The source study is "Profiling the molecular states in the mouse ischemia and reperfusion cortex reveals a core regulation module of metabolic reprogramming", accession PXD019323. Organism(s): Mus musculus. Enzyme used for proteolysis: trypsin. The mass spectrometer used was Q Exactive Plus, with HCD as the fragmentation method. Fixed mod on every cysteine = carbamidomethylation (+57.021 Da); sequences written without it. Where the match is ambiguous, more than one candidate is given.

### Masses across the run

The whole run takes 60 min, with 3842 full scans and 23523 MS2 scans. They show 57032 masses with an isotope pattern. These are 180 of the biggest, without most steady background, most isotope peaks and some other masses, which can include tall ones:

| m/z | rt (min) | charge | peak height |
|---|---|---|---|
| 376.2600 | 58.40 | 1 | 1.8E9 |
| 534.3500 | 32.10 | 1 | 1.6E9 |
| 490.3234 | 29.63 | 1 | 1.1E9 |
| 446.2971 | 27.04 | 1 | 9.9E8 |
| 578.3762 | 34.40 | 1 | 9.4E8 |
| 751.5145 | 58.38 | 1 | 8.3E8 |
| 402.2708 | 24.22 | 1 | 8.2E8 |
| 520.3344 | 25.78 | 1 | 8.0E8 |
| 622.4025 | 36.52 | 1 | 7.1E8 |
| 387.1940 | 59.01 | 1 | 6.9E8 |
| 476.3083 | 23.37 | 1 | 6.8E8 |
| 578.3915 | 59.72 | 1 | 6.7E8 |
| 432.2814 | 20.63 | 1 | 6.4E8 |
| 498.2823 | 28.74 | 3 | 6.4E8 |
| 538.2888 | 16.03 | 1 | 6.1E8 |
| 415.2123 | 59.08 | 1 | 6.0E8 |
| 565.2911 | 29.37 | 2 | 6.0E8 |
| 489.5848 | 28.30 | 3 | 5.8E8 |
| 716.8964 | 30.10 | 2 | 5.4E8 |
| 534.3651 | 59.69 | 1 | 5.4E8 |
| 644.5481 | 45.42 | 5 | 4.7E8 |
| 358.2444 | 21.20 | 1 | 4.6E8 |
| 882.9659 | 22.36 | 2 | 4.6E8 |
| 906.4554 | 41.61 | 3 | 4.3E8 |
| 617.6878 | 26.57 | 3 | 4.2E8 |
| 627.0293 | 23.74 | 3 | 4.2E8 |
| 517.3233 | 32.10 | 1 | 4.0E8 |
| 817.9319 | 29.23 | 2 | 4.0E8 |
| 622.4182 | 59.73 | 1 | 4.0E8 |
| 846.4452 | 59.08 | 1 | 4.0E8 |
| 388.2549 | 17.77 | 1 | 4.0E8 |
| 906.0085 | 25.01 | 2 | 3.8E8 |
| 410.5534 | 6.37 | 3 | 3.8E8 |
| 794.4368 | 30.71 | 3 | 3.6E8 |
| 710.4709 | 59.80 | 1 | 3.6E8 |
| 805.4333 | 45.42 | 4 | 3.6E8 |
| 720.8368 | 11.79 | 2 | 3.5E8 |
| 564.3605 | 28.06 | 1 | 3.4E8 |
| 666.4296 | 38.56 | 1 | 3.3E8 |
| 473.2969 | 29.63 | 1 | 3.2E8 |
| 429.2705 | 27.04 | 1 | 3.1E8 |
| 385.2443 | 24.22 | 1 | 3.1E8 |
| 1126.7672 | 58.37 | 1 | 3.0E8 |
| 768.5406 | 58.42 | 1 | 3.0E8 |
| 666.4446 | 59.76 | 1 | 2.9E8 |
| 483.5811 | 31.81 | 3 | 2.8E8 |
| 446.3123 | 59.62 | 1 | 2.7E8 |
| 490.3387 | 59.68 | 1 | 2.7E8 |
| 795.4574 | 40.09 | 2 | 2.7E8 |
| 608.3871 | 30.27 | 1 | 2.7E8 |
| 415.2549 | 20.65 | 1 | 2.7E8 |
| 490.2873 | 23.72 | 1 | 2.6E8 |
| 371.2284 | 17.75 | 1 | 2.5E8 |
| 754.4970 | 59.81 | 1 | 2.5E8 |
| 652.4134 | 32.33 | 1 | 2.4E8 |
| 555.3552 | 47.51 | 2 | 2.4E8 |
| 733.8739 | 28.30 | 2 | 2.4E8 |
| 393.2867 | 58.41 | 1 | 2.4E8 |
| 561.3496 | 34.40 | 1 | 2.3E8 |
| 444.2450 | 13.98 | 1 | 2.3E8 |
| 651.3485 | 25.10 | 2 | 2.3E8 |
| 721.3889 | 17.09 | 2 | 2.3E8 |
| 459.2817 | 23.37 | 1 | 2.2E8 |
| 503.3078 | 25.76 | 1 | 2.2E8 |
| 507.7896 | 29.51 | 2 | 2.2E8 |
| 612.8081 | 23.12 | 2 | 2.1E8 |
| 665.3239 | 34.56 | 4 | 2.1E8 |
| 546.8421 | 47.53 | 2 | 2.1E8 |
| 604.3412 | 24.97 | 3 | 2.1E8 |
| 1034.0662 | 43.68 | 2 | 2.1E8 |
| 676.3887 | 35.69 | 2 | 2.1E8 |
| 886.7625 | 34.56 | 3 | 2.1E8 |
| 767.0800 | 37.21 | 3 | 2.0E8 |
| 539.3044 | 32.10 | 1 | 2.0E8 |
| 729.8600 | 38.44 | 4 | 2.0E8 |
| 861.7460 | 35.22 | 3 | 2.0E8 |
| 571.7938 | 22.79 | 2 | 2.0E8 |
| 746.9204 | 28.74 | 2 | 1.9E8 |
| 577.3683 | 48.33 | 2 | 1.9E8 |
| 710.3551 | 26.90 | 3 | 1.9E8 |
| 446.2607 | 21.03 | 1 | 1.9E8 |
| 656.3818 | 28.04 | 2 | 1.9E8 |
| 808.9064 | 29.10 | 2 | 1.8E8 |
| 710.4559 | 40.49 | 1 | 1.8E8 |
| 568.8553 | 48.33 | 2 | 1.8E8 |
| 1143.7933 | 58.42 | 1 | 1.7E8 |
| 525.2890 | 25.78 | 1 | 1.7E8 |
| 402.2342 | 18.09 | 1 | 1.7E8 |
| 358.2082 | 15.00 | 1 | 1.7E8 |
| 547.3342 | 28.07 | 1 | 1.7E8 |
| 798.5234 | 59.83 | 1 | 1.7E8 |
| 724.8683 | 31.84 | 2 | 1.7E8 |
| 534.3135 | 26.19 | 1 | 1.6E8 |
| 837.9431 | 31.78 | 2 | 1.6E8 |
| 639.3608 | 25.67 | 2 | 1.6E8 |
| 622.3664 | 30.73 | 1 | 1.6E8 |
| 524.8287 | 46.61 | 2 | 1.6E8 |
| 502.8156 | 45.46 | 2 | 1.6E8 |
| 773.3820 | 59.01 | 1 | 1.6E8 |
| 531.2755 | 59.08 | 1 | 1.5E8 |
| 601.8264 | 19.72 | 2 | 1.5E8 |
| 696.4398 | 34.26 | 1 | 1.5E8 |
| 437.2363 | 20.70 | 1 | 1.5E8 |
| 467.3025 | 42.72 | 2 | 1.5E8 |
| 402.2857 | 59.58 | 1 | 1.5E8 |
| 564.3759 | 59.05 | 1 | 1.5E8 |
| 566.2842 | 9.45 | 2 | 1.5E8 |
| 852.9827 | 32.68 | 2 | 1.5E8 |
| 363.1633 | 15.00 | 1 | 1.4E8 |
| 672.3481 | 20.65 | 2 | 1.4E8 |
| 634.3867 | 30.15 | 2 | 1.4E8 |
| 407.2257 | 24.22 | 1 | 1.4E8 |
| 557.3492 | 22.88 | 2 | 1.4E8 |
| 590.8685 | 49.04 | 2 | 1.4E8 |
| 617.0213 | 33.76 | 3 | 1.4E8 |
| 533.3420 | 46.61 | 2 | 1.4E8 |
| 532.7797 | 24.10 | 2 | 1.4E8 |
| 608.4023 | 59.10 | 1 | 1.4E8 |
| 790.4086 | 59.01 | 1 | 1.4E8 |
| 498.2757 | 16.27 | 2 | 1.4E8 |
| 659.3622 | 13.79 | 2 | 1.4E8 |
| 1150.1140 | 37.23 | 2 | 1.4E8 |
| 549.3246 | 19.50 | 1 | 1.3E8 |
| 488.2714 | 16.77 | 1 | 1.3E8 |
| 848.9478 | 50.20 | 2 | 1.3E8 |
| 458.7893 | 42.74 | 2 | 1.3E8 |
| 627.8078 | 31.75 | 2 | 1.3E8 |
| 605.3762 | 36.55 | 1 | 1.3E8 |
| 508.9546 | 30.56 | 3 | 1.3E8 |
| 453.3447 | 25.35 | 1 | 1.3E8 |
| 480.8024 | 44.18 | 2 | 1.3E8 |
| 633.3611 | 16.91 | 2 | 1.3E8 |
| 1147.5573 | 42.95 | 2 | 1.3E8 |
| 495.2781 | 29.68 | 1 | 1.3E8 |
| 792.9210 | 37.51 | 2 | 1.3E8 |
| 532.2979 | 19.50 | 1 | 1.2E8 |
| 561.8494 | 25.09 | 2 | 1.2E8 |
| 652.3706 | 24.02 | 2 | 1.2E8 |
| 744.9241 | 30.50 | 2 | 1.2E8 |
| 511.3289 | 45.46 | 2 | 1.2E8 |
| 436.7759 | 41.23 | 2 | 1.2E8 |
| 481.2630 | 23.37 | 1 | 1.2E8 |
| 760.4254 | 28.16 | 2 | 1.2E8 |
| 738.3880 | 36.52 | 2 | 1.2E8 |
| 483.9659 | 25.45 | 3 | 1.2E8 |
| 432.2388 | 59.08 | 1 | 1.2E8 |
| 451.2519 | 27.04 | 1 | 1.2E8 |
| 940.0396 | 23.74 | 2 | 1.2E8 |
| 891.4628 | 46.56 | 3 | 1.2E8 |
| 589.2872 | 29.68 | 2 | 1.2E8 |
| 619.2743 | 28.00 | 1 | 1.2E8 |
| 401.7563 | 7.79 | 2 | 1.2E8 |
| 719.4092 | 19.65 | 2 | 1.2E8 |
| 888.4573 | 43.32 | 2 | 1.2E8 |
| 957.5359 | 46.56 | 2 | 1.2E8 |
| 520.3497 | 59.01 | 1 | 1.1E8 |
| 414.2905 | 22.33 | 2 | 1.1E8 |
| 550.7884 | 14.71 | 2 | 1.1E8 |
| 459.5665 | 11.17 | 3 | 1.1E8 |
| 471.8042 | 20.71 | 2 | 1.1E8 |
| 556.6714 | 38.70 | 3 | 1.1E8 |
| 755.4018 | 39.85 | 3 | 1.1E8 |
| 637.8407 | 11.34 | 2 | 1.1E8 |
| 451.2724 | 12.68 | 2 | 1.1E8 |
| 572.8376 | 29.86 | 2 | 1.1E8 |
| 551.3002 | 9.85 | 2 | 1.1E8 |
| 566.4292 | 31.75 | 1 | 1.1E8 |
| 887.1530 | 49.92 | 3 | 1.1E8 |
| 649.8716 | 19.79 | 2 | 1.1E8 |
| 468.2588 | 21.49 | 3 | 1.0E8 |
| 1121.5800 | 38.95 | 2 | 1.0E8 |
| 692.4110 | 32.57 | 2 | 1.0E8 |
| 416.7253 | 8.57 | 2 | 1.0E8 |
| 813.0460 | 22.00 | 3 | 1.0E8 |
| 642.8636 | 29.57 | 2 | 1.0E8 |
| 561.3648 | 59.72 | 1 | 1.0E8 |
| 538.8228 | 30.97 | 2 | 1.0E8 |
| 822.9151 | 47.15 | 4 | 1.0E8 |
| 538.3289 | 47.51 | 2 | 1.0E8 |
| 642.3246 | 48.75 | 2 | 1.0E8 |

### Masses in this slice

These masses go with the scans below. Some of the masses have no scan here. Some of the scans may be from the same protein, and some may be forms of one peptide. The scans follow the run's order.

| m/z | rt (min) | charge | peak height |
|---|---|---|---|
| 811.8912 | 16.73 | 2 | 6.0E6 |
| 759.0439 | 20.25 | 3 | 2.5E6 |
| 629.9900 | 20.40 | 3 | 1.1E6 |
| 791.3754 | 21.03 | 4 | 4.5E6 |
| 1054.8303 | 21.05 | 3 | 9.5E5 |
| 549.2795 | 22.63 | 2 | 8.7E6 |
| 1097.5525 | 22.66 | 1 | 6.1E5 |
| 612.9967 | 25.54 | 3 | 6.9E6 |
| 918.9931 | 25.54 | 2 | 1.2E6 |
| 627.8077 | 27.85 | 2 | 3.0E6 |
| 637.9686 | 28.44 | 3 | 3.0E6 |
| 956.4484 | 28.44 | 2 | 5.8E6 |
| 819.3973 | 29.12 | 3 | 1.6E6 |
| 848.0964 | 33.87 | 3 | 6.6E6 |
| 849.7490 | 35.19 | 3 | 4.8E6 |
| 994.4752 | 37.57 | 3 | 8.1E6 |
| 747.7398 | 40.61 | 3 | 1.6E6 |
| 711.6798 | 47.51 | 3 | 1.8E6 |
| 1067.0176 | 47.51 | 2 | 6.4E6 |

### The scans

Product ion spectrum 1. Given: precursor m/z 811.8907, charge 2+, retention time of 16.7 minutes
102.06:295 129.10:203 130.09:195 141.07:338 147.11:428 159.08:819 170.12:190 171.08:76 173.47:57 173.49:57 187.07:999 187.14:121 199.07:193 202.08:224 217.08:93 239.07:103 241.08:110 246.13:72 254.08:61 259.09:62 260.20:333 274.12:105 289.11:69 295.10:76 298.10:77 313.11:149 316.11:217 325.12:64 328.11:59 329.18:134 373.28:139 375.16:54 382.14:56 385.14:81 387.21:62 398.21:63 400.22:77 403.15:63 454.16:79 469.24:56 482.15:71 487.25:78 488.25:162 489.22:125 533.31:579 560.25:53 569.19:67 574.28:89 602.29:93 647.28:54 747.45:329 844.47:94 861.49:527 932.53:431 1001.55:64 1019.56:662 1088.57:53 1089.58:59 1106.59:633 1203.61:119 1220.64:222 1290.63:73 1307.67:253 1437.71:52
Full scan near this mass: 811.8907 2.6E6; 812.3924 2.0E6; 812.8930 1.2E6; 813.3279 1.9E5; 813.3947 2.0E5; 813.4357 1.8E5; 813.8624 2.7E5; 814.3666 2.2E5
Peaks accounted for: 147.11 = y1 +K | 260.20 = y2 +L | 373.28 = y3 +L | 533.31 = y4 +C | 747.45 = y5 +K[hydroxyisobutyryl] | 861.49 = y6 +N | 932.53 = y7 +A | 1019.56 = y8 +S | 1106.59 = y9 +S | 1220.64 = y10 +N | 1307.67 = y11 +S | 187.07 = b2 +GE | 316.11 = b3 +E | 403.15 = b4 +S | 129.10 = y1-H2O | 130.09 = y1-NH3 | 1001.55 = y8-H2O | 1203.61 = y10-NH3 | 298.10 = b3-H2O | 385.14 = b4-H2O | 159.08 = a2 | 199.07 = internal ES-H2O | 202.08 = internal SN | 217.08 = internal ES | 241.08 = internal EE-H2O | 246.13 = internal CL-CO | 259.09 = internal EE | 274.12 = internal CL | 289.11 = internal SNS | 329.18 = internal NK[hydroxyisobutyryl] | 400.22 = internal ANK[hydroxyisobutyryl] | 487.25 = internal SANK[hydroxyisobutyryl] | 488.25 = internal K[hydroxyisobutyryl]CL | 489.22 = internal NK[hydroxyisobutyryl]C | 602.29 = internal NK[hydroxyisobutyryl]CL | 102.06 = E immonium
Interpretation: GEESNSSANK[hydroxyisobutyryl]CLLK (confidence 90%)

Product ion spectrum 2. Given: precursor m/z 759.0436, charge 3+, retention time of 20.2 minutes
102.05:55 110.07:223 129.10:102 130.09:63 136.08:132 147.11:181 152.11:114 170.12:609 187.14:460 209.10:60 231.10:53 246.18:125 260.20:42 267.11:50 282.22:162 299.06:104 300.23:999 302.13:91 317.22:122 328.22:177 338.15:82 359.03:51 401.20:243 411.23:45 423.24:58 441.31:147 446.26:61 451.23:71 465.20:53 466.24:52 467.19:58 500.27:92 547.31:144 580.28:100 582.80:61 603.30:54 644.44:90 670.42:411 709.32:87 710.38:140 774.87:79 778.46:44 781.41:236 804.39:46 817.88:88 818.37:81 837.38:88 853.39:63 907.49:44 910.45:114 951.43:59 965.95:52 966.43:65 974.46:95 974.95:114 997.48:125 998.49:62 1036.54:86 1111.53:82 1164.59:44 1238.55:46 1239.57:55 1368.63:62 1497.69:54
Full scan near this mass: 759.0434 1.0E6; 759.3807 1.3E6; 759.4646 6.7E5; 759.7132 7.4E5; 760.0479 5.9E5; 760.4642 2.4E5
Peaks accounted for: 147.11 = y1 +K | 246.18 = y2 +V | 317.22 = y3 +A | 446.26 = y4 +E | 547.31 = y5 +T | 710.38 = y6 +Y | 781.41 = y7 +A | 910.45 = y8 +E | 997.48 = y9 +S | 1111.53 = y10 +N | 1239.57 = y11 +Q | 1368.63 = y12 +E | 1497.69 = y13 +E | 817.88 = y14^2 +H | 853.39 = y15^2 +A | 974.46 = y17^2 +LE | 328.22 = b2 +K[hydroxyisobutyryl]L | 441.31 = b3 +L | 778.46 = b6 +EAH | 907.49 = b7 +E | 1036.54 = b8 +E | 1164.59 = b9 +Q | 582.80 = b9^2 | 129.10 = y1-H2O | 130.09 = y1-NH3 | 965.95 = y17-NH3^2 | 774.87 = b13-NH3^2 | 187.14 = a1 | 300.23 = a2 | 209.10 = internal AH | 231.10 = internal TE | 267.11 = internal HE | 302.13 = internal TEA | 338.15 = internal EAH | 401.20 = internal TEAV | 451.23 = internal LEAH | 465.20 = internal EAYT | 467.19 = internal EAHE | 102.05 = E immonium | 110.07 = H immonium | 136.08 = Y immonium
Interpretation: K[hydroxyisobutyryl]LLEAHEEQNSEAYTEAVK (confidence 90%)

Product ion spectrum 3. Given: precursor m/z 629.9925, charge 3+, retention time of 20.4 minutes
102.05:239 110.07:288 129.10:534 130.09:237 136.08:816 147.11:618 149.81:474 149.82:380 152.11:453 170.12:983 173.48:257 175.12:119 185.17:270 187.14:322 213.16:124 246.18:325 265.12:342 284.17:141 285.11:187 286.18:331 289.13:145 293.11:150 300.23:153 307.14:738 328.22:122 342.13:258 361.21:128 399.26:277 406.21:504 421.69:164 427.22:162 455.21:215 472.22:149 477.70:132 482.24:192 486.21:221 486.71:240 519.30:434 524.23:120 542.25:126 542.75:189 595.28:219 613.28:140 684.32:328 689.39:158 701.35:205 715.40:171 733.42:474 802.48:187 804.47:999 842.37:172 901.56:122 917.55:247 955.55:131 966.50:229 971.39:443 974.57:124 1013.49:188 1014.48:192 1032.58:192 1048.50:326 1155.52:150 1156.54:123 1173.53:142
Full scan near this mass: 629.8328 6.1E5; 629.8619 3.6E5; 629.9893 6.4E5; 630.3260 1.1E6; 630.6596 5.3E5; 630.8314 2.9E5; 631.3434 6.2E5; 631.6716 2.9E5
Peaks accounted for: 147.11 = y1 +K | 307.14 = y2 +C | 406.21 = y3 +V | 519.30 = y4 +L | 733.42 = y5 +K[hydroxyisobutyryl] | 804.47 = y6 +A | 917.55 = y7 +L | 482.24 = b4 | 842.37 = b8 | 421.69 = b8^2 | 971.39 = b9 +E | 486.21 = b9^2 | 542.75 = b10^2 +L | 1155.52 = b11 +A | 129.10 = y1-H2O | 130.09 = y1-NH3 | 289.13 = y2-H2O | 477.70 = b9-NH3^2 | 399.26 = internal LAK[hydroxyisobutyryl] | 102.05 = E immonium | 110.07 = H immonium | 486.71 = b9^2 iso1
Interpretation: KSEHSSEGELAK[hydroxyisobutyryl]LVCK (confidence 90%)

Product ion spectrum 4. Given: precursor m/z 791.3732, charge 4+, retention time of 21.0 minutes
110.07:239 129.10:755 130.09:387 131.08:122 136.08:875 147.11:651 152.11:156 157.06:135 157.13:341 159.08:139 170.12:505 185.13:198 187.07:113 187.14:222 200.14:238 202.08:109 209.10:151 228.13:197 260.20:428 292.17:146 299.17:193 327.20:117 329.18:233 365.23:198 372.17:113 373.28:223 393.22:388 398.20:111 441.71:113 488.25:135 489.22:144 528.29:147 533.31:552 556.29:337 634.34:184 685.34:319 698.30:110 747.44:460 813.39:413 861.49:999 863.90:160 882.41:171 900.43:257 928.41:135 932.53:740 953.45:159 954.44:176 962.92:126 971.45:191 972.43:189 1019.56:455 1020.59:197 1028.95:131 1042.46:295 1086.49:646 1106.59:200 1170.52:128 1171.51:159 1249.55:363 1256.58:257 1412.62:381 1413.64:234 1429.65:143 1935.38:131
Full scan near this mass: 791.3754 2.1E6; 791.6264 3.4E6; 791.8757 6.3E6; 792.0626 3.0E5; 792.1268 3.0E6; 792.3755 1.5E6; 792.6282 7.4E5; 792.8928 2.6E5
Against scan 1, this peptide measures about 1539.70 Da heavier. Shared peaks include scan 1's y2, y3, y4, y5, y6, y7, y8 and y9.
Peaks accounted for: 147.11 = y1 +K | 260.20 = y2 +L | 373.28 = y3 +L | 187.14 = y3^2 | 533.31 = y4 +C | 747.44 = y5 +K[hydroxyisobutyryl] | 861.49 = y6 +N | 932.53 = y7 +A | 1019.56 = y8 +S | 1106.59 = y9 +S | 185.13 = b2 +AI | 393.22 = b4 +AH | 556.29 = b5 +Y | 685.34 = b6 +E | 813.39 = b7 +Q | 900.43 = b8 +S | 1086.49 = b10 +AD | 1249.55 = b11 +Y | 1412.62 = b12 +Y | 863.90 = b15^2 +KGE | 928.41 = b16^2 +E | 1028.95 = b18^2 +SN | 129.10 = y1-H2O | 130.09 = y1-NH3 | 882.41 = b8-H2O | 441.71 = b8-H2O^2 | 953.45 = b9-H2O | 954.44 = b9-NH3 | 698.30 = b12-NH3^2 | 962.92 = b17-H2O^2 | 157.13 = a2 | 528.29 = a5 | 131.08 = internal SA-CO | 159.08 = internal SA | 187.07 = internal AD | 202.08 = internal SN | 209.10 = internal AH | 292.17 = internal YK | 329.18 = internal NK[hydroxyisobutyryl] | 372.17 = internal AHY | 488.25 = internal K[hydroxyisobutyryl]CL | 489.22 = internal NK[hydroxyisobutyryl]C | 110.07 = H immonium | 136.08 = Y immonium
Interpretation: AIAHYEQSADYYKGEESNSSANK[hydroxyisobutyryl]CLLK (confidence 90%)

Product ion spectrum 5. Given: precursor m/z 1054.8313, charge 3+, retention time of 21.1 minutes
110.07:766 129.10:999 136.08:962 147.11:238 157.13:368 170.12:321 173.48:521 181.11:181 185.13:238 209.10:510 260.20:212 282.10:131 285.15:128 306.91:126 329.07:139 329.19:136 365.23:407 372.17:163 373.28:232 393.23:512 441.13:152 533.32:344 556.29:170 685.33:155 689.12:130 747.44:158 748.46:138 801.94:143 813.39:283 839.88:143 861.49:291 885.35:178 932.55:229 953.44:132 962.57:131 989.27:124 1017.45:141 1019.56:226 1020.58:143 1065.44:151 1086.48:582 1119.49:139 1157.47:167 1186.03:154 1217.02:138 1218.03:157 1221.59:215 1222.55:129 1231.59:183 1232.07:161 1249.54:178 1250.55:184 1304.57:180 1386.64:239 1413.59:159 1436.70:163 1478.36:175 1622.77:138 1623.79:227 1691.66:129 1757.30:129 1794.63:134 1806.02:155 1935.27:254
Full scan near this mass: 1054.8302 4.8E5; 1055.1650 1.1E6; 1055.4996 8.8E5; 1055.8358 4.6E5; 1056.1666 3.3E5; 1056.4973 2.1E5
The same neutral mass as scan 4, in a different charge state and at about the same time. Recurring here: that scan's b11, y1, y2, y3, y4, y5, y6 and y8.
Peaks accounted for: 147.11 = y1 +K | 260.20 = y2 +L | 373.28 = y3 +L | 533.32 = y4 +C | 747.44 = y5 +K[hydroxyisobutyryl] | 861.49 = y6 +N | 1019.56 = y8 +SA | 1436.70 = y12 | 1622.77 = y14 +GE | 185.13 = b2 +AI | 393.23 = b4 +AH | 556.29 = b5 +Y | 685.33 = b6 +E | 813.39 = b7 +Q | 1086.48 = b10 +SAD | 1249.54 = b11 +Y | 129.10 = y1-H2O | 953.44 = b9-H2O | 157.13 = a2 | 365.23 = a4 | 181.11 = internal AH-CO | 209.10 = internal AH | 329.19 = internal NK[hydroxyisobutyryl] | 372.17 = internal AHY | 110.07 = H immonium | 136.08 = Y immonium | 1250.55 = b11 iso1
Interpretation: AIAHYEQSADYYKGEESNSSANK[hydroxyisobutyryl]CLLK (confidence 90%)

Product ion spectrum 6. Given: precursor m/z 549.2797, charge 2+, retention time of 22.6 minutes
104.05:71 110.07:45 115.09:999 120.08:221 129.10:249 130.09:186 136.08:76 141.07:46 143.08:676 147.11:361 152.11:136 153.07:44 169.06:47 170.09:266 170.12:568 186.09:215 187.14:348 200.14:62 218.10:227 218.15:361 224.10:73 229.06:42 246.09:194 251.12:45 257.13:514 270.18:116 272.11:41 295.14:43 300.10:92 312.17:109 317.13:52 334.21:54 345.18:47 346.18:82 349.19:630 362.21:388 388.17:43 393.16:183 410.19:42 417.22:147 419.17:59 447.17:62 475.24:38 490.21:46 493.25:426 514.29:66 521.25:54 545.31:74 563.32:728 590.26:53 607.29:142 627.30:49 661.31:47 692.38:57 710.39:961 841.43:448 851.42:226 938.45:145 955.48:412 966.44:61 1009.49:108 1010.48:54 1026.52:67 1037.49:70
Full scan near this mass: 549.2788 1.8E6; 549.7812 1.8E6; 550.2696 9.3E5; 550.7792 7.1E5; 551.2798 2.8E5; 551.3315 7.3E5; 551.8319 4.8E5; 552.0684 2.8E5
Peaks accounted for: 147.11 = y1 +K | 218.15 = y2 +A | 349.19 = y3 +M | 563.32 = y4 +K[hydroxyisobutyryl] | 710.39 = y5 +F | 841.43 = y6 +M | 955.48 = y7 +N | 1026.52 = y8 +A | 143.08 = b2 +AA | 257.13 = b3 +N | 388.17 = b4 +M | 129.10 = y1-H2O | 130.09 = y1-NH3 | 200.14 = y2-H2O | 545.31 = y4-H2O | 938.45 = y7-NH3 | 1009.49 = y8-NH3 | 115.09 = a2 | 186.09 = internal AN | 218.10 = internal NM-CO | 246.09 = internal NM | 317.13 = internal ANM | 334.21 = internal FK[hydroxyisobutyryl]-CO | 346.18 = internal K[hydroxyisobutyryl]M | 362.21 = internal FK[hydroxyisobutyryl] | 393.16 = internal NMF | 417.22 = internal K[hydroxyisobutyryl]MA | 493.25 = internal MFK[hydroxyisobutyryl] | 607.29 = internal NMFK[hydroxyisobutyryl] | 104.05 = M immonium | 120.08 = F immonium
Interpretation: AANMFK[hydroxyisobutyryl]MAK (confidence 90%)

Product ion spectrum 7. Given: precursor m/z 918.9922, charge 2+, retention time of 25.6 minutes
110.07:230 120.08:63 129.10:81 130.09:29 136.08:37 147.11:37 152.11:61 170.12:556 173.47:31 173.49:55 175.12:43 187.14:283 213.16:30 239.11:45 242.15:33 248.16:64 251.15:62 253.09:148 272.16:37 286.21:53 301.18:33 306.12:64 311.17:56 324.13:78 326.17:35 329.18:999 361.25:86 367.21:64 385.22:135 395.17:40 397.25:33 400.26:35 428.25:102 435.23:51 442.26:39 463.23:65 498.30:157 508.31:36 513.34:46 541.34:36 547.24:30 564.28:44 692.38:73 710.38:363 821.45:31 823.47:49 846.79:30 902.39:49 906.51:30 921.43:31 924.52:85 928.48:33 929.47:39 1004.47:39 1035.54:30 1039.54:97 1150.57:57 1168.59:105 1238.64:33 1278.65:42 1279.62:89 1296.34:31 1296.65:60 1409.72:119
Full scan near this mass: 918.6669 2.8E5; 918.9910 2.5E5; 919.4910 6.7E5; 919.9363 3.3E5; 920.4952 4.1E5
Peaks accounted for: 147.11 = y1 +K | 248.16 = y2 +T | 385.22 = y3 +H | 498.30 = y4 +L | 710.38 = y6 +PD | 823.47 = y7 +L | 924.52 = y8 +T | 1039.54 = y9 +D | 1168.59 = y10 +E | 1296.65 = y11 +Q | 1409.72 = y12 +L | 329.18 = b3 +GGK[hydroxyisobutyryl] | 428.25 = b4 +V | 541.34 = b5 +L | 129.10 = y1-H2O | 130.09 = y1-NH3 | 367.21 = y3-H2O | 692.38 = y6-H2O | 906.51 = y8-H2O | 1150.57 = y10-H2O | 1278.65 = y11-H2O | 1279.62 = y11-NH3 | 311.17 = b3-H2O | 301.18 = a3 | 400.26 = a4 | 513.34 = a5 | 213.16 = internal VL | 239.11 = internal HT | 242.15 = internal LQ | 251.15 = internal LH | 272.16 = internal GK[hydroxyisobutyryl] | 326.17 = internal LPD | 463.23 = internal PDLH | 564.28 = internal PDLHT | 110.07 = H immonium
Interpretation: GGK[hydroxyisobutyryl]VLQEDTLPDLHTK (confidence 90%)

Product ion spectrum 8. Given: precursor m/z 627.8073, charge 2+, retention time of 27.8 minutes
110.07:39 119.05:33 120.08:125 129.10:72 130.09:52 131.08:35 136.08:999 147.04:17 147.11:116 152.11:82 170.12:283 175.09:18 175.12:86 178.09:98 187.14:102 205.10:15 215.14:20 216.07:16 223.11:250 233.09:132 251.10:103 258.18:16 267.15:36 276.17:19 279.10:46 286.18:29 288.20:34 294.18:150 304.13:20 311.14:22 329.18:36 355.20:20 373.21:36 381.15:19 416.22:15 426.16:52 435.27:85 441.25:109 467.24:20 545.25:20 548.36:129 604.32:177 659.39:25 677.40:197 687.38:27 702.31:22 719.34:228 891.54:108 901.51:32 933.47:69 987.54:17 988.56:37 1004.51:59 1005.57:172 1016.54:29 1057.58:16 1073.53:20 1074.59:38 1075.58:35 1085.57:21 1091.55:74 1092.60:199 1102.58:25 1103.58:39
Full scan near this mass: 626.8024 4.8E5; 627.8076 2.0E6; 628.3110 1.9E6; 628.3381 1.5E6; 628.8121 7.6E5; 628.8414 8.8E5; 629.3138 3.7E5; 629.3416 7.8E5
Peaks accounted for: 147.11 = y1 +K | 294.18 = y2 +F | 441.25 = y3 +F | 604.32 = y4 +Y | 719.34 = y5 +D | 933.47 = y6 +K[hydroxyisobutyryl] | 467.24 = y6^2 | 1004.51 = y7 +A | 1091.55 = y8 +S | 251.10 = b2 +YS | 129.10 = y1-H2O | 130.09 = y1-NH3 | 276.17 = y2-H2O | 702.31 = y5-NH3 | 1073.53 = y8-H2O | 233.09 = b2-H2O | 304.13 = b3-H2O | 223.11 = a2 | 258.18 = internal AK[hydroxyisobutyryl]-CO | 279.10 = internal DY | 286.18 = internal AK[hydroxyisobutyryl] | 311.14 = internal YF | 355.20 = internal SAK[hydroxyisobutyryl]-H2O | 373.21 = internal SAK[hydroxyisobutyryl] | 120.08 = F immonium | 136.08 = Y immonium
Interpretation: YSAK[hydroxyisobutyryl]DYFFK (confidence 90%)

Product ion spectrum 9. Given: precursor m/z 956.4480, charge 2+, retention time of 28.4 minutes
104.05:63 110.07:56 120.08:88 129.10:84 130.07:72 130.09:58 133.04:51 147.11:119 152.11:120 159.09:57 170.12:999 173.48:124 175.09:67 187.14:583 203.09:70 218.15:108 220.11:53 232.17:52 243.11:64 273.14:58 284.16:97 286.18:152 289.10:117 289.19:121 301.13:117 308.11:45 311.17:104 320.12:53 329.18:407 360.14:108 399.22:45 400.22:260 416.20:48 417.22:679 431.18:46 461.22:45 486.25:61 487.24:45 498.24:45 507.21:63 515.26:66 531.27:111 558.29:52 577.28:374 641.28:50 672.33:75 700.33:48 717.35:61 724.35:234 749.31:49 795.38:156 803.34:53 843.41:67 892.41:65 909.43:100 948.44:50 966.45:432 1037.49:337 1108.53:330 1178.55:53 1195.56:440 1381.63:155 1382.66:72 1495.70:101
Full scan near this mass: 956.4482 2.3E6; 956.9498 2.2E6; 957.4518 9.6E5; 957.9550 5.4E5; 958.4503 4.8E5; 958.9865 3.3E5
Peaks accounted for: 147.11 = y1 +K | 218.15 = y2 +A | 289.19 = y3 +A | 577.28 = y5 +CQ | 724.35 = y6 +F | 795.38 = y7 +A | 909.43 = y8 +N | 966.45 = y9 +G | 1037.49 = y10 +A | 1108.53 = y11 +A | 1195.56 = y12 +S | 1381.63 = y13 +W | 1495.70 = y14 +N | 203.09 = b2 +MA | 417.22 = b3 +K[hydroxyisobutyryl] | 531.27 = b4 +N | 717.35 = b5 +W | 129.10 = y1-H2O | 130.09 = y1-NH3 | 400.22 = y4-NH3 | 892.41 = y8-NH3 | 175.09 = a2 | 243.11 = internal AGN | 273.14 = internal NW-CO | 286.18 = internal AK[hydroxyisobutyryl] | 289.10 = internal CQ | 301.13 = internal NW | 308.11 = internal FC | 329.18 = internal K[hydroxyisobutyryl]N | 360.14 = internal CQA | 416.20 = internal WSAA | 431.18 = internal CQAA | 507.21 = internal AFCQ | 515.26 = internal K[hydroxyisobutyryl]NW | 104.05 = M immonium | 120.08 = F immonium | 133.04 = C(cam) immonium | 159.09 = W immonium
Interpretation: MAK[hydroxyisobutyryl]NWSAAGNAFCQAAK (confidence 90%)

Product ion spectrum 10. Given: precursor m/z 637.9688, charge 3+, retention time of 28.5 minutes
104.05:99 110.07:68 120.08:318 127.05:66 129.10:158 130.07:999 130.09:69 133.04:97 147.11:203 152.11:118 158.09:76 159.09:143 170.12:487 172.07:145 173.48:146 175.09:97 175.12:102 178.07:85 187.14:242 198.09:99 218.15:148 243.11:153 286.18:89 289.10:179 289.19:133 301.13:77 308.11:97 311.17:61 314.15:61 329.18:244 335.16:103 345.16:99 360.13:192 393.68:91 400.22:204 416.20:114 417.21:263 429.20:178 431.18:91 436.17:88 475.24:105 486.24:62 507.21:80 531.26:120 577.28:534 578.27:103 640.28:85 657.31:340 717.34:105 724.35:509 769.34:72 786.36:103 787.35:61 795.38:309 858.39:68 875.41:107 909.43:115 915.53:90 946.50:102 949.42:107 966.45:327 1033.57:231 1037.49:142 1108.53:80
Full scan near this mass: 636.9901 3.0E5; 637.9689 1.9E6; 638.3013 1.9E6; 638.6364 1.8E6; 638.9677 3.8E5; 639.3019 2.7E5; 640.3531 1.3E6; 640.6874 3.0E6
Same neutral mass as scan 9, at another charge and at about the same time. Shared peaks include scan 9's y3, y5, y6, y7, y8, y9, y10 and y11.
Peaks accounted for: 147.11 = y1 +K | 218.15 = y2 +A | 289.19 = y3 +A | 577.28 = y5 +CQ | 724.35 = y6 +F | 795.38 = y7 +A | 909.43 = y8 +N | 966.45 = y9 +G | 1037.49 = y10 +A | 1108.53 = y11 +A | 531.26 = b4 | 717.34 = b5 +W | 875.41 = b7 +SA | 129.10 = y1-H2O | 130.09 = y1-NH3 | 400.22 = y4-NH3 | 949.42 = y9-NH3 | 786.36 = b6-H2O | 787.35 = b6-NH3 | 393.68 = b6-H2O^2 | 858.39 = b7-NH3 | 429.20 = b7-H2O^2 | 175.09 = a2 | 172.07 = internal GN | 243.11 = internal AGN | 286.18 = internal AK[hydroxyisobutyryl] | 289.10 = internal CQ | 301.13 = internal NW | 308.11 = internal FC | 314.15 = internal AAGN | 329.18 = internal K[hydroxyisobutyryl]N | 345.16 = internal WSA | 360.13 = internal CQA | 436.17 = internal FCQ | 104.05 = M immonium | 120.08 = F immonium | 133.04 = C(cam) immonium | 159.09 = W immonium
Interpretation: MAK[hydroxyisobutyryl]NWSAAGNAFCQAAK (confidence 90%)

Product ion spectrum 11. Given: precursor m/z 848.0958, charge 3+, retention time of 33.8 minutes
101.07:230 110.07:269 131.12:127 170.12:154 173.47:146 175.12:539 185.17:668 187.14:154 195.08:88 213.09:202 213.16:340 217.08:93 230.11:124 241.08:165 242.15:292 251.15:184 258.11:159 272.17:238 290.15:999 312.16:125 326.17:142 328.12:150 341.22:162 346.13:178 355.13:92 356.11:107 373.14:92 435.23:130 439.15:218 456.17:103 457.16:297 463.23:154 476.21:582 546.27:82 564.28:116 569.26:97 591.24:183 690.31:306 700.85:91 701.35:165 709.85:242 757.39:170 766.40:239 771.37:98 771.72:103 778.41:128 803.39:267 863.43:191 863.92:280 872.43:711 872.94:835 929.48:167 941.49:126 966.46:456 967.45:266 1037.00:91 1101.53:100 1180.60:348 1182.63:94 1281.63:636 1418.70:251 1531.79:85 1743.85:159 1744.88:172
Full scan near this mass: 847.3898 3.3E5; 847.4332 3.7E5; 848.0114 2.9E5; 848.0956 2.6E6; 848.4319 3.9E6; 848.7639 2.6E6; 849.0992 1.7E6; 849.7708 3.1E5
Peaks accounted for: 175.12 = y1 +R | 290.15 = y2 +D | 476.21 = y4 +AD | 591.24 = y5 +D | 690.31 = y6 +V | 803.39 = y7 +I | 966.46 = y8 +Y | 1180.60 = y9 +K[hydroxyisobutyryl] | 1281.63 = y10 +T | 1418.70 = y11 +H | 709.85 = y11^2 | 1531.79 = y12 +L | 766.40 = y12^2 | 1743.85 = y14 +PD | 872.43 = y14^2 | 1037.00 = y17^2 +DTL | 1101.53 = y18^2 +E | 213.16 = b2 +VL | 341.22 = b3 +Q | 700.85 = y11-H2O^2 | 757.39 = y12-H2O^2 | 863.43 = y14-H2O^2 | 863.92 = y14-NH3^2 | 185.17 = a2 | 213.09 = internal PD | 217.08 = internal DT | 230.11 = internal QE-CO | 242.15 = internal LQ | 251.15 = internal LH | 258.11 = internal QE | 326.17 = internal LPD | 328.12 = internal EDT-H2O | 346.13 = internal EDT | 355.13 = internal QED-H2O | 373.14 = internal QED | 463.23 = internal PDLH | 564.28 = internal PDLHT | 778.41 = internal PDLHTK[hydroxyisobutyryl] | 101.07 = Q immonium | 110.07 = H immonium | 872.94 = y14^2 iso1
Interpretation: VLQEDTLPDLHTK[hydroxyisobutyryl]YIVDADDR (confidence 90%)

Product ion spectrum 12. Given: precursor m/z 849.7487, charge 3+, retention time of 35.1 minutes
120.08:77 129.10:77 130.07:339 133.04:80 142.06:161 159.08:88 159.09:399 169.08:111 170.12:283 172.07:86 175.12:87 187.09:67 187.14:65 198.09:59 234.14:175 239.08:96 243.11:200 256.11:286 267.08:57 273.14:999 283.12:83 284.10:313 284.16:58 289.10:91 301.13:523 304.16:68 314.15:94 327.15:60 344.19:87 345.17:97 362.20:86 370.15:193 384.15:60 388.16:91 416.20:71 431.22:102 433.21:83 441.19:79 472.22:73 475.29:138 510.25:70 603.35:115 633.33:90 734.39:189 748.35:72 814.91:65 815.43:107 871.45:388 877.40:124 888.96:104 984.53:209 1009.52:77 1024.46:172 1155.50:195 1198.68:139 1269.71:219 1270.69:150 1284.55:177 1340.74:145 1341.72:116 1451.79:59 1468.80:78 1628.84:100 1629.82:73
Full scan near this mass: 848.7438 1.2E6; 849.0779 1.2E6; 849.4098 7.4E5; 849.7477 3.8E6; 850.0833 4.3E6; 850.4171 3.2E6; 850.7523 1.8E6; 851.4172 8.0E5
Peaks accounted for: 234.14 = y2 +SK | 362.20 = y3 +Q | 475.29 = y4 +L | 603.35 = y5 +Q | 734.39 = y6 +M | 871.45 = y7 +H | 984.53 = y8 +L | 1198.68 = y9 +K[hydroxyisobutyryl] | 1269.71 = y10 +A | 1340.74 = y11 +A | 1468.80 = y12 +Q | 1628.84 = y13 +C | 814.91 = y13^2 | 1009.52 = y17^2 | 301.13 = b2 +NW | 388.16 = b3 +S | 129.10 = y1-H2O | 344.19 = y3-H2O | 345.17 = y3-NH3 | 1451.79 = y12-NH3 | 283.12 = b2-H2O | 284.10 = b2-NH3 | 370.15 = b3-H2O | 441.19 = b4-H2O | 273.14 = a2 | 159.08 = internal SA | 172.07 = internal GN | 243.11 = internal AGN | 289.10 = internal CQ | 314.15 = internal AAGN | 416.20 = internal WSAA | 510.25 = internal LHMQ | 120.08 = F immonium | 133.04 = C(cam) immonium | 159.09 = W immonium
Interpretation: NWSAAGNAFCQAAK[hydroxyisobutyryl]LHMQLQSK (confidence 90%)

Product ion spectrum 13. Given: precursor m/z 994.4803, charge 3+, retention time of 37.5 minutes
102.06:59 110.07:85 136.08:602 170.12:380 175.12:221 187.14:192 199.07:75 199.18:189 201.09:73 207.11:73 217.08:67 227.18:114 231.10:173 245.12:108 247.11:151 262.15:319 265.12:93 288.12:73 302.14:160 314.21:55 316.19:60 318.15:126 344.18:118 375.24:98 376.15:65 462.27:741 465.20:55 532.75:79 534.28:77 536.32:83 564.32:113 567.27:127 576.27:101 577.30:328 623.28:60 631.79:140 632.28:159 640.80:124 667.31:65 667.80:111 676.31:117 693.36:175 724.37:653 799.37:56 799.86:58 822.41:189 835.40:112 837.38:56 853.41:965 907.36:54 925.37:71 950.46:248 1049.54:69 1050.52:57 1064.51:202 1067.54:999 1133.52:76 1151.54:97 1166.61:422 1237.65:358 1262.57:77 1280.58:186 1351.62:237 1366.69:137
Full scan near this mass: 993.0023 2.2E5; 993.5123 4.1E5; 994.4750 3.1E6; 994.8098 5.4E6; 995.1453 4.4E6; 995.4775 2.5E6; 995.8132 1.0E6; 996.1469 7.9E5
Peaks accounted for: 175.12 = y1 +R | 262.15 = y2 +S | 375.24 = y3 +I | 462.27 = y4 +S | 577.30 = y5 +D | 724.37 = y6 +F | 853.41 = y7 +E | 1067.54 = y8 +K[hydroxyisobutyryl] | 534.28 = y8^2 | 1166.61 = y9 +V | 1237.65 = y10 +A | 1366.69 = y11 +E | 227.18 = b2 +LL | 564.32 = b5 +EAH | 693.36 = b6 +E | 822.41 = b7 +E | 950.46 = b8 +Q | 1064.51 = b9 +N | 532.75 = b9^2 | 1151.54 = b10 +S | 576.27 = b10^2 | 1280.58 = b11 +E | 640.80 = b11^2 | 1351.62 = b12 +A | 676.31 = b12^2 | 245.12 = y2-NH3 | 835.40 = y7-H2O | 1049.54 = y8-H2O | 1050.52 = y8-NH3 | 1133.52 = b10-H2O | 567.27 = b10-H2O^2 | 1262.57 = b11-H2O | 631.79 = b11-H2O^2 | 632.28 = b11-NH3^2 | 667.31 = b12-H2O^2 | 667.80 = b12-NH3^2 | 799.37 = b14-H2O^2 | 799.86 = b14-NH3^2 | 199.18 = a2 | 536.32 = a5 | 199.07 = internal SE-H2O | 201.09 = internal EA | 217.08 = internal SE | 231.10 = internal TE | 247.11 = internal YT-H2O | 265.12 = internal YT | 288.12 = internal SEA | 302.14 = internal TEA | 314.21 = internal VK[hydroxyisobutyryl] | 316.19 = internal K[hydroxyisobutyryl]E-CO | 344.18 = internal K[hydroxyisobutyryl]E | 465.20 = internal EAYT | 102.06 = E immonium | 110.07 = H immonium | 136.08 = Y immonium
Interpretation: LLEAHEEQNSEAYTEAVK[hydroxyisobutyryl]EFDSISR (confidence 90%)

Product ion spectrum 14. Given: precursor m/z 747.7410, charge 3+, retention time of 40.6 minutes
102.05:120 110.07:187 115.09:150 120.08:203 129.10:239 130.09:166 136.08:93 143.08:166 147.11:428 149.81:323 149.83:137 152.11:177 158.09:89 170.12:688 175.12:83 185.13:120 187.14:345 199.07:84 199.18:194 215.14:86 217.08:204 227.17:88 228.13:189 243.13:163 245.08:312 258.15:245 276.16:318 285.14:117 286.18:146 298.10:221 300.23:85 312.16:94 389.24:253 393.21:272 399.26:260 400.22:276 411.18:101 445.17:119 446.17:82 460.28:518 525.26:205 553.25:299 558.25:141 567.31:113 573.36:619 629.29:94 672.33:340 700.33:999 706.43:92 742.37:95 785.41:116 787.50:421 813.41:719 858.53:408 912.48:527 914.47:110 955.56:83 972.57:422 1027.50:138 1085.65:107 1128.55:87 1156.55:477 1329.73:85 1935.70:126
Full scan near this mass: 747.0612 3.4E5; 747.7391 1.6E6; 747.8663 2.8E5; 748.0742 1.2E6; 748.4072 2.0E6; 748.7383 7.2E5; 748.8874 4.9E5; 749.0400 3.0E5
Peaks accounted for: 147.11 = y1 +K | 276.16 = y2 +E | 389.24 = y3 +L | 460.28 = y4 +A | 573.36 = y5 +L | 787.50 = y6 +K[hydroxyisobutyryl] | 858.53 = y7 +A | 972.57 = y8 +N | 1085.65 = y9 +L | 1329.73 = y11 +DE | 143.08 = b2 +AA | 553.25 = b5 +LCH | 700.33 = b6 +F | 813.41 = b7 +I | 912.48 = b8 +V | 1027.50 = b9 +D | 1156.55 = b10 +E | 129.10 = y1-H2O | 130.09 = y1-NH3 | 258.15 = y2-H2O | 955.56 = y8-NH3 | 115.09 = a2 | 525.26 = a5 | 672.33 = a6 | 785.41 = a7 | 1128.55 = a10 | 185.13 = internal AL | 215.14 = internal EL-CO | 217.08 = internal DE-CO | 228.13 = internal LN | 243.13 = internal EL | 245.08 = internal DE | 285.14 = internal HF | 286.18 = internal AK[hydroxyisobutyryl] | 298.10 = internal CH | 399.26 = internal AK[hydroxyisobutyryl]L | 400.22 = internal NAK[hydroxyisobutyryl] | 411.18 = internal LCH | 445.17 = internal CHF | 558.25 = internal LCHF | 102.05 = E immonium | 110.07 = H immonium | 120.08 = F immonium
Interpretation: AALCHFIVDELNAK[hydroxyisobutyryl]LALEK (confidence 90%)

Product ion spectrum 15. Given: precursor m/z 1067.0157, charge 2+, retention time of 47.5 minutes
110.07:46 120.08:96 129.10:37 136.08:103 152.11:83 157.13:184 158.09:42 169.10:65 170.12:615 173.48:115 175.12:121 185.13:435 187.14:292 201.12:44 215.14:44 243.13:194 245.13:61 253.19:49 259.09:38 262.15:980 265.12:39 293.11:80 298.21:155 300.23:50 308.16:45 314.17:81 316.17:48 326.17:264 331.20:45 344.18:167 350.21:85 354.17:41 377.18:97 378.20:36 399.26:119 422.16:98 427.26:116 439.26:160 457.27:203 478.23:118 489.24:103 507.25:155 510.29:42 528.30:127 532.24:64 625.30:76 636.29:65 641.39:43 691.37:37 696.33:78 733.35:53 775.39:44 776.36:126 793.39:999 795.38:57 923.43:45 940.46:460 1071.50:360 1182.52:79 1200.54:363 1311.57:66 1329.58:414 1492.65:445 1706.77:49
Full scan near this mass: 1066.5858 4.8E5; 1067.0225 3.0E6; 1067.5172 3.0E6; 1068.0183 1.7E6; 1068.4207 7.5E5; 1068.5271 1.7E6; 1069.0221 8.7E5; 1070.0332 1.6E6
Peaks accounted for: 175.12 = y1 +R | 262.15 = y2 +S | 377.18 = y3 +D | 478.23 = y4 +T | 625.30 = y5 +F | 696.33 = y6 +A | 793.39 = y7 +P | 940.46 = y8 +F | 1071.50 = y9 +M | 1200.54 = y10 +E | 1329.58 = y11 +E | 1492.65 = y12 +Y | 1706.77 = y13 +K[hydroxyisobutyryl] | 185.13 = b2 +LA | 298.21 = b3 +L | 427.26 = b4 +E | 641.39 = b5 +K[hydroxyisobutyryl] | 158.09 = y1-NH3 | 245.13 = y2-NH3 | 776.36 = y7-NH3 | 923.43 = y8-NH3 | 1182.52 = y10-H2O | 1311.57 = y11-H2O | 157.13 = a2 | 169.10 = internal PA | 215.14 = internal LE-CO | 243.13 = internal LE | 259.09 = internal EE | 265.12 = internal YE-CO | 293.11 = internal YE | 314.17 = internal ALE | 316.17 = internal FPA | 326.17 = internal EK[hydroxyisobutyryl]-H2O | 344.18 = internal EK[hydroxyisobutyryl] | 350.21 = internal K[hydroxyisobutyryl]Y-CO | 378.20 = internal K[hydroxyisobutyryl]Y | 422.16 = internal YEE | 439.26 = internal LEK[hydroxyisobutyryl]-H2O | 457.27 = internal LEK[hydroxyisobutyryl] | 489.24 = internal EK[hydroxyisobutyryl]Y-H2O | 507.25 = internal EK[hydroxyisobutyryl]Y | 528.30 = internal ALEK[hydroxyisobutyryl] | 532.24 = internal PAFTD | 120.08 = F immonium | 136.08 = Y immonium
Interpretation: LALEK[hydroxyisobutyryl]YEEMFPAFTDSR (confidence 90%)

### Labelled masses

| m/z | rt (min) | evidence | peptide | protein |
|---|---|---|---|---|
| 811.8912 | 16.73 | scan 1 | GEESNSSANK[hydroxyisobutyryl]CLLK | Napb (or a close relative) |
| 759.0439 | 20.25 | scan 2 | K[hydroxyisobutyryl]LLEAHEEQNSEAYTEAVK | Napb |
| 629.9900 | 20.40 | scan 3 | KSEHSSEGELAK[hydroxyisobutyryl]LVCK | Bsg |
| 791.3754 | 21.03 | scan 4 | AIAHYEQSADYYKGEESNSSANK[hydroxyisobutyryl]CLLK | Napb (or a close relative) |
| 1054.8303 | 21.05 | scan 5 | AIAHYEQSADYYKGEESNSSANK[hydroxyisobutyryl]CLLK | Napb (or a close relative) |
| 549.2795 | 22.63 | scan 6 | AANMFK[hydroxyisobutyryl]MAK | Napb (or a close relative) |
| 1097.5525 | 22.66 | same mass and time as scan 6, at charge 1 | AANMFK[hydroxyisobutyryl]MAK | Napb (or a close relative) |
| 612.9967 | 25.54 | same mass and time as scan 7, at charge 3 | GGK[hydroxyisobutyryl]VLQEDTLPDLHTK | Bsg |
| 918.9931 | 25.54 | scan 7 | GGK[hydroxyisobutyryl]VLQEDTLPDLHTK | Bsg |
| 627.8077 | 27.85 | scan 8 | YSAK[hydroxyisobutyryl]DYFFK | Napb (or a close relative) |
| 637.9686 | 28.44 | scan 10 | MAK[hydroxyisobutyryl]NWSAAGNAFCQAAK | Napb |
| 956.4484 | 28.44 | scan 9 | MAK[hydroxyisobutyryl]NWSAAGNAFCQAAK | Napb |
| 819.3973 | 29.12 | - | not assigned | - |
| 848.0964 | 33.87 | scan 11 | VLQEDTLPDLHTK[hydroxyisobutyryl]YIVDADDR | Bsg |
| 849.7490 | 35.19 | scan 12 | NWSAAGNAFCQAAK[hydroxyisobutyryl]LHMQLQSK | Napb |
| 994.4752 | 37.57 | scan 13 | LLEAHEEQNSEAYTEAVK[hydroxyisobutyryl]EFDSISR | Napb |
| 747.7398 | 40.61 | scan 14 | AALCHFIVDELNAK[hydroxyisobutyryl]LALEK | Napb |
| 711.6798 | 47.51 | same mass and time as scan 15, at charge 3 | LALEK[hydroxyisobutyryl]YEEMFPAFTDSR | Napb |
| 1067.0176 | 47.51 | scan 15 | LALEK[hydroxyisobutyryl]YEEMFPAFTDSR | Napb |

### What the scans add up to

- Scans 1, 2, 4, 5, 6, 8, 9, 10, 12, 13, 14 and 15: 10 peptides of Beta-soluble NSF attachment protein (Napb, P28663). These scans cover residues 48-78, 141-167, 200-239 and 246-271 of its 298 residues. 4 of the peptides could also come from a close relative.
- Scans 3, 7 and 11: 3 peptides of Basigin (Bsg, P18572). These scans cover residues 174-197 and 228-243 of its 389 residues.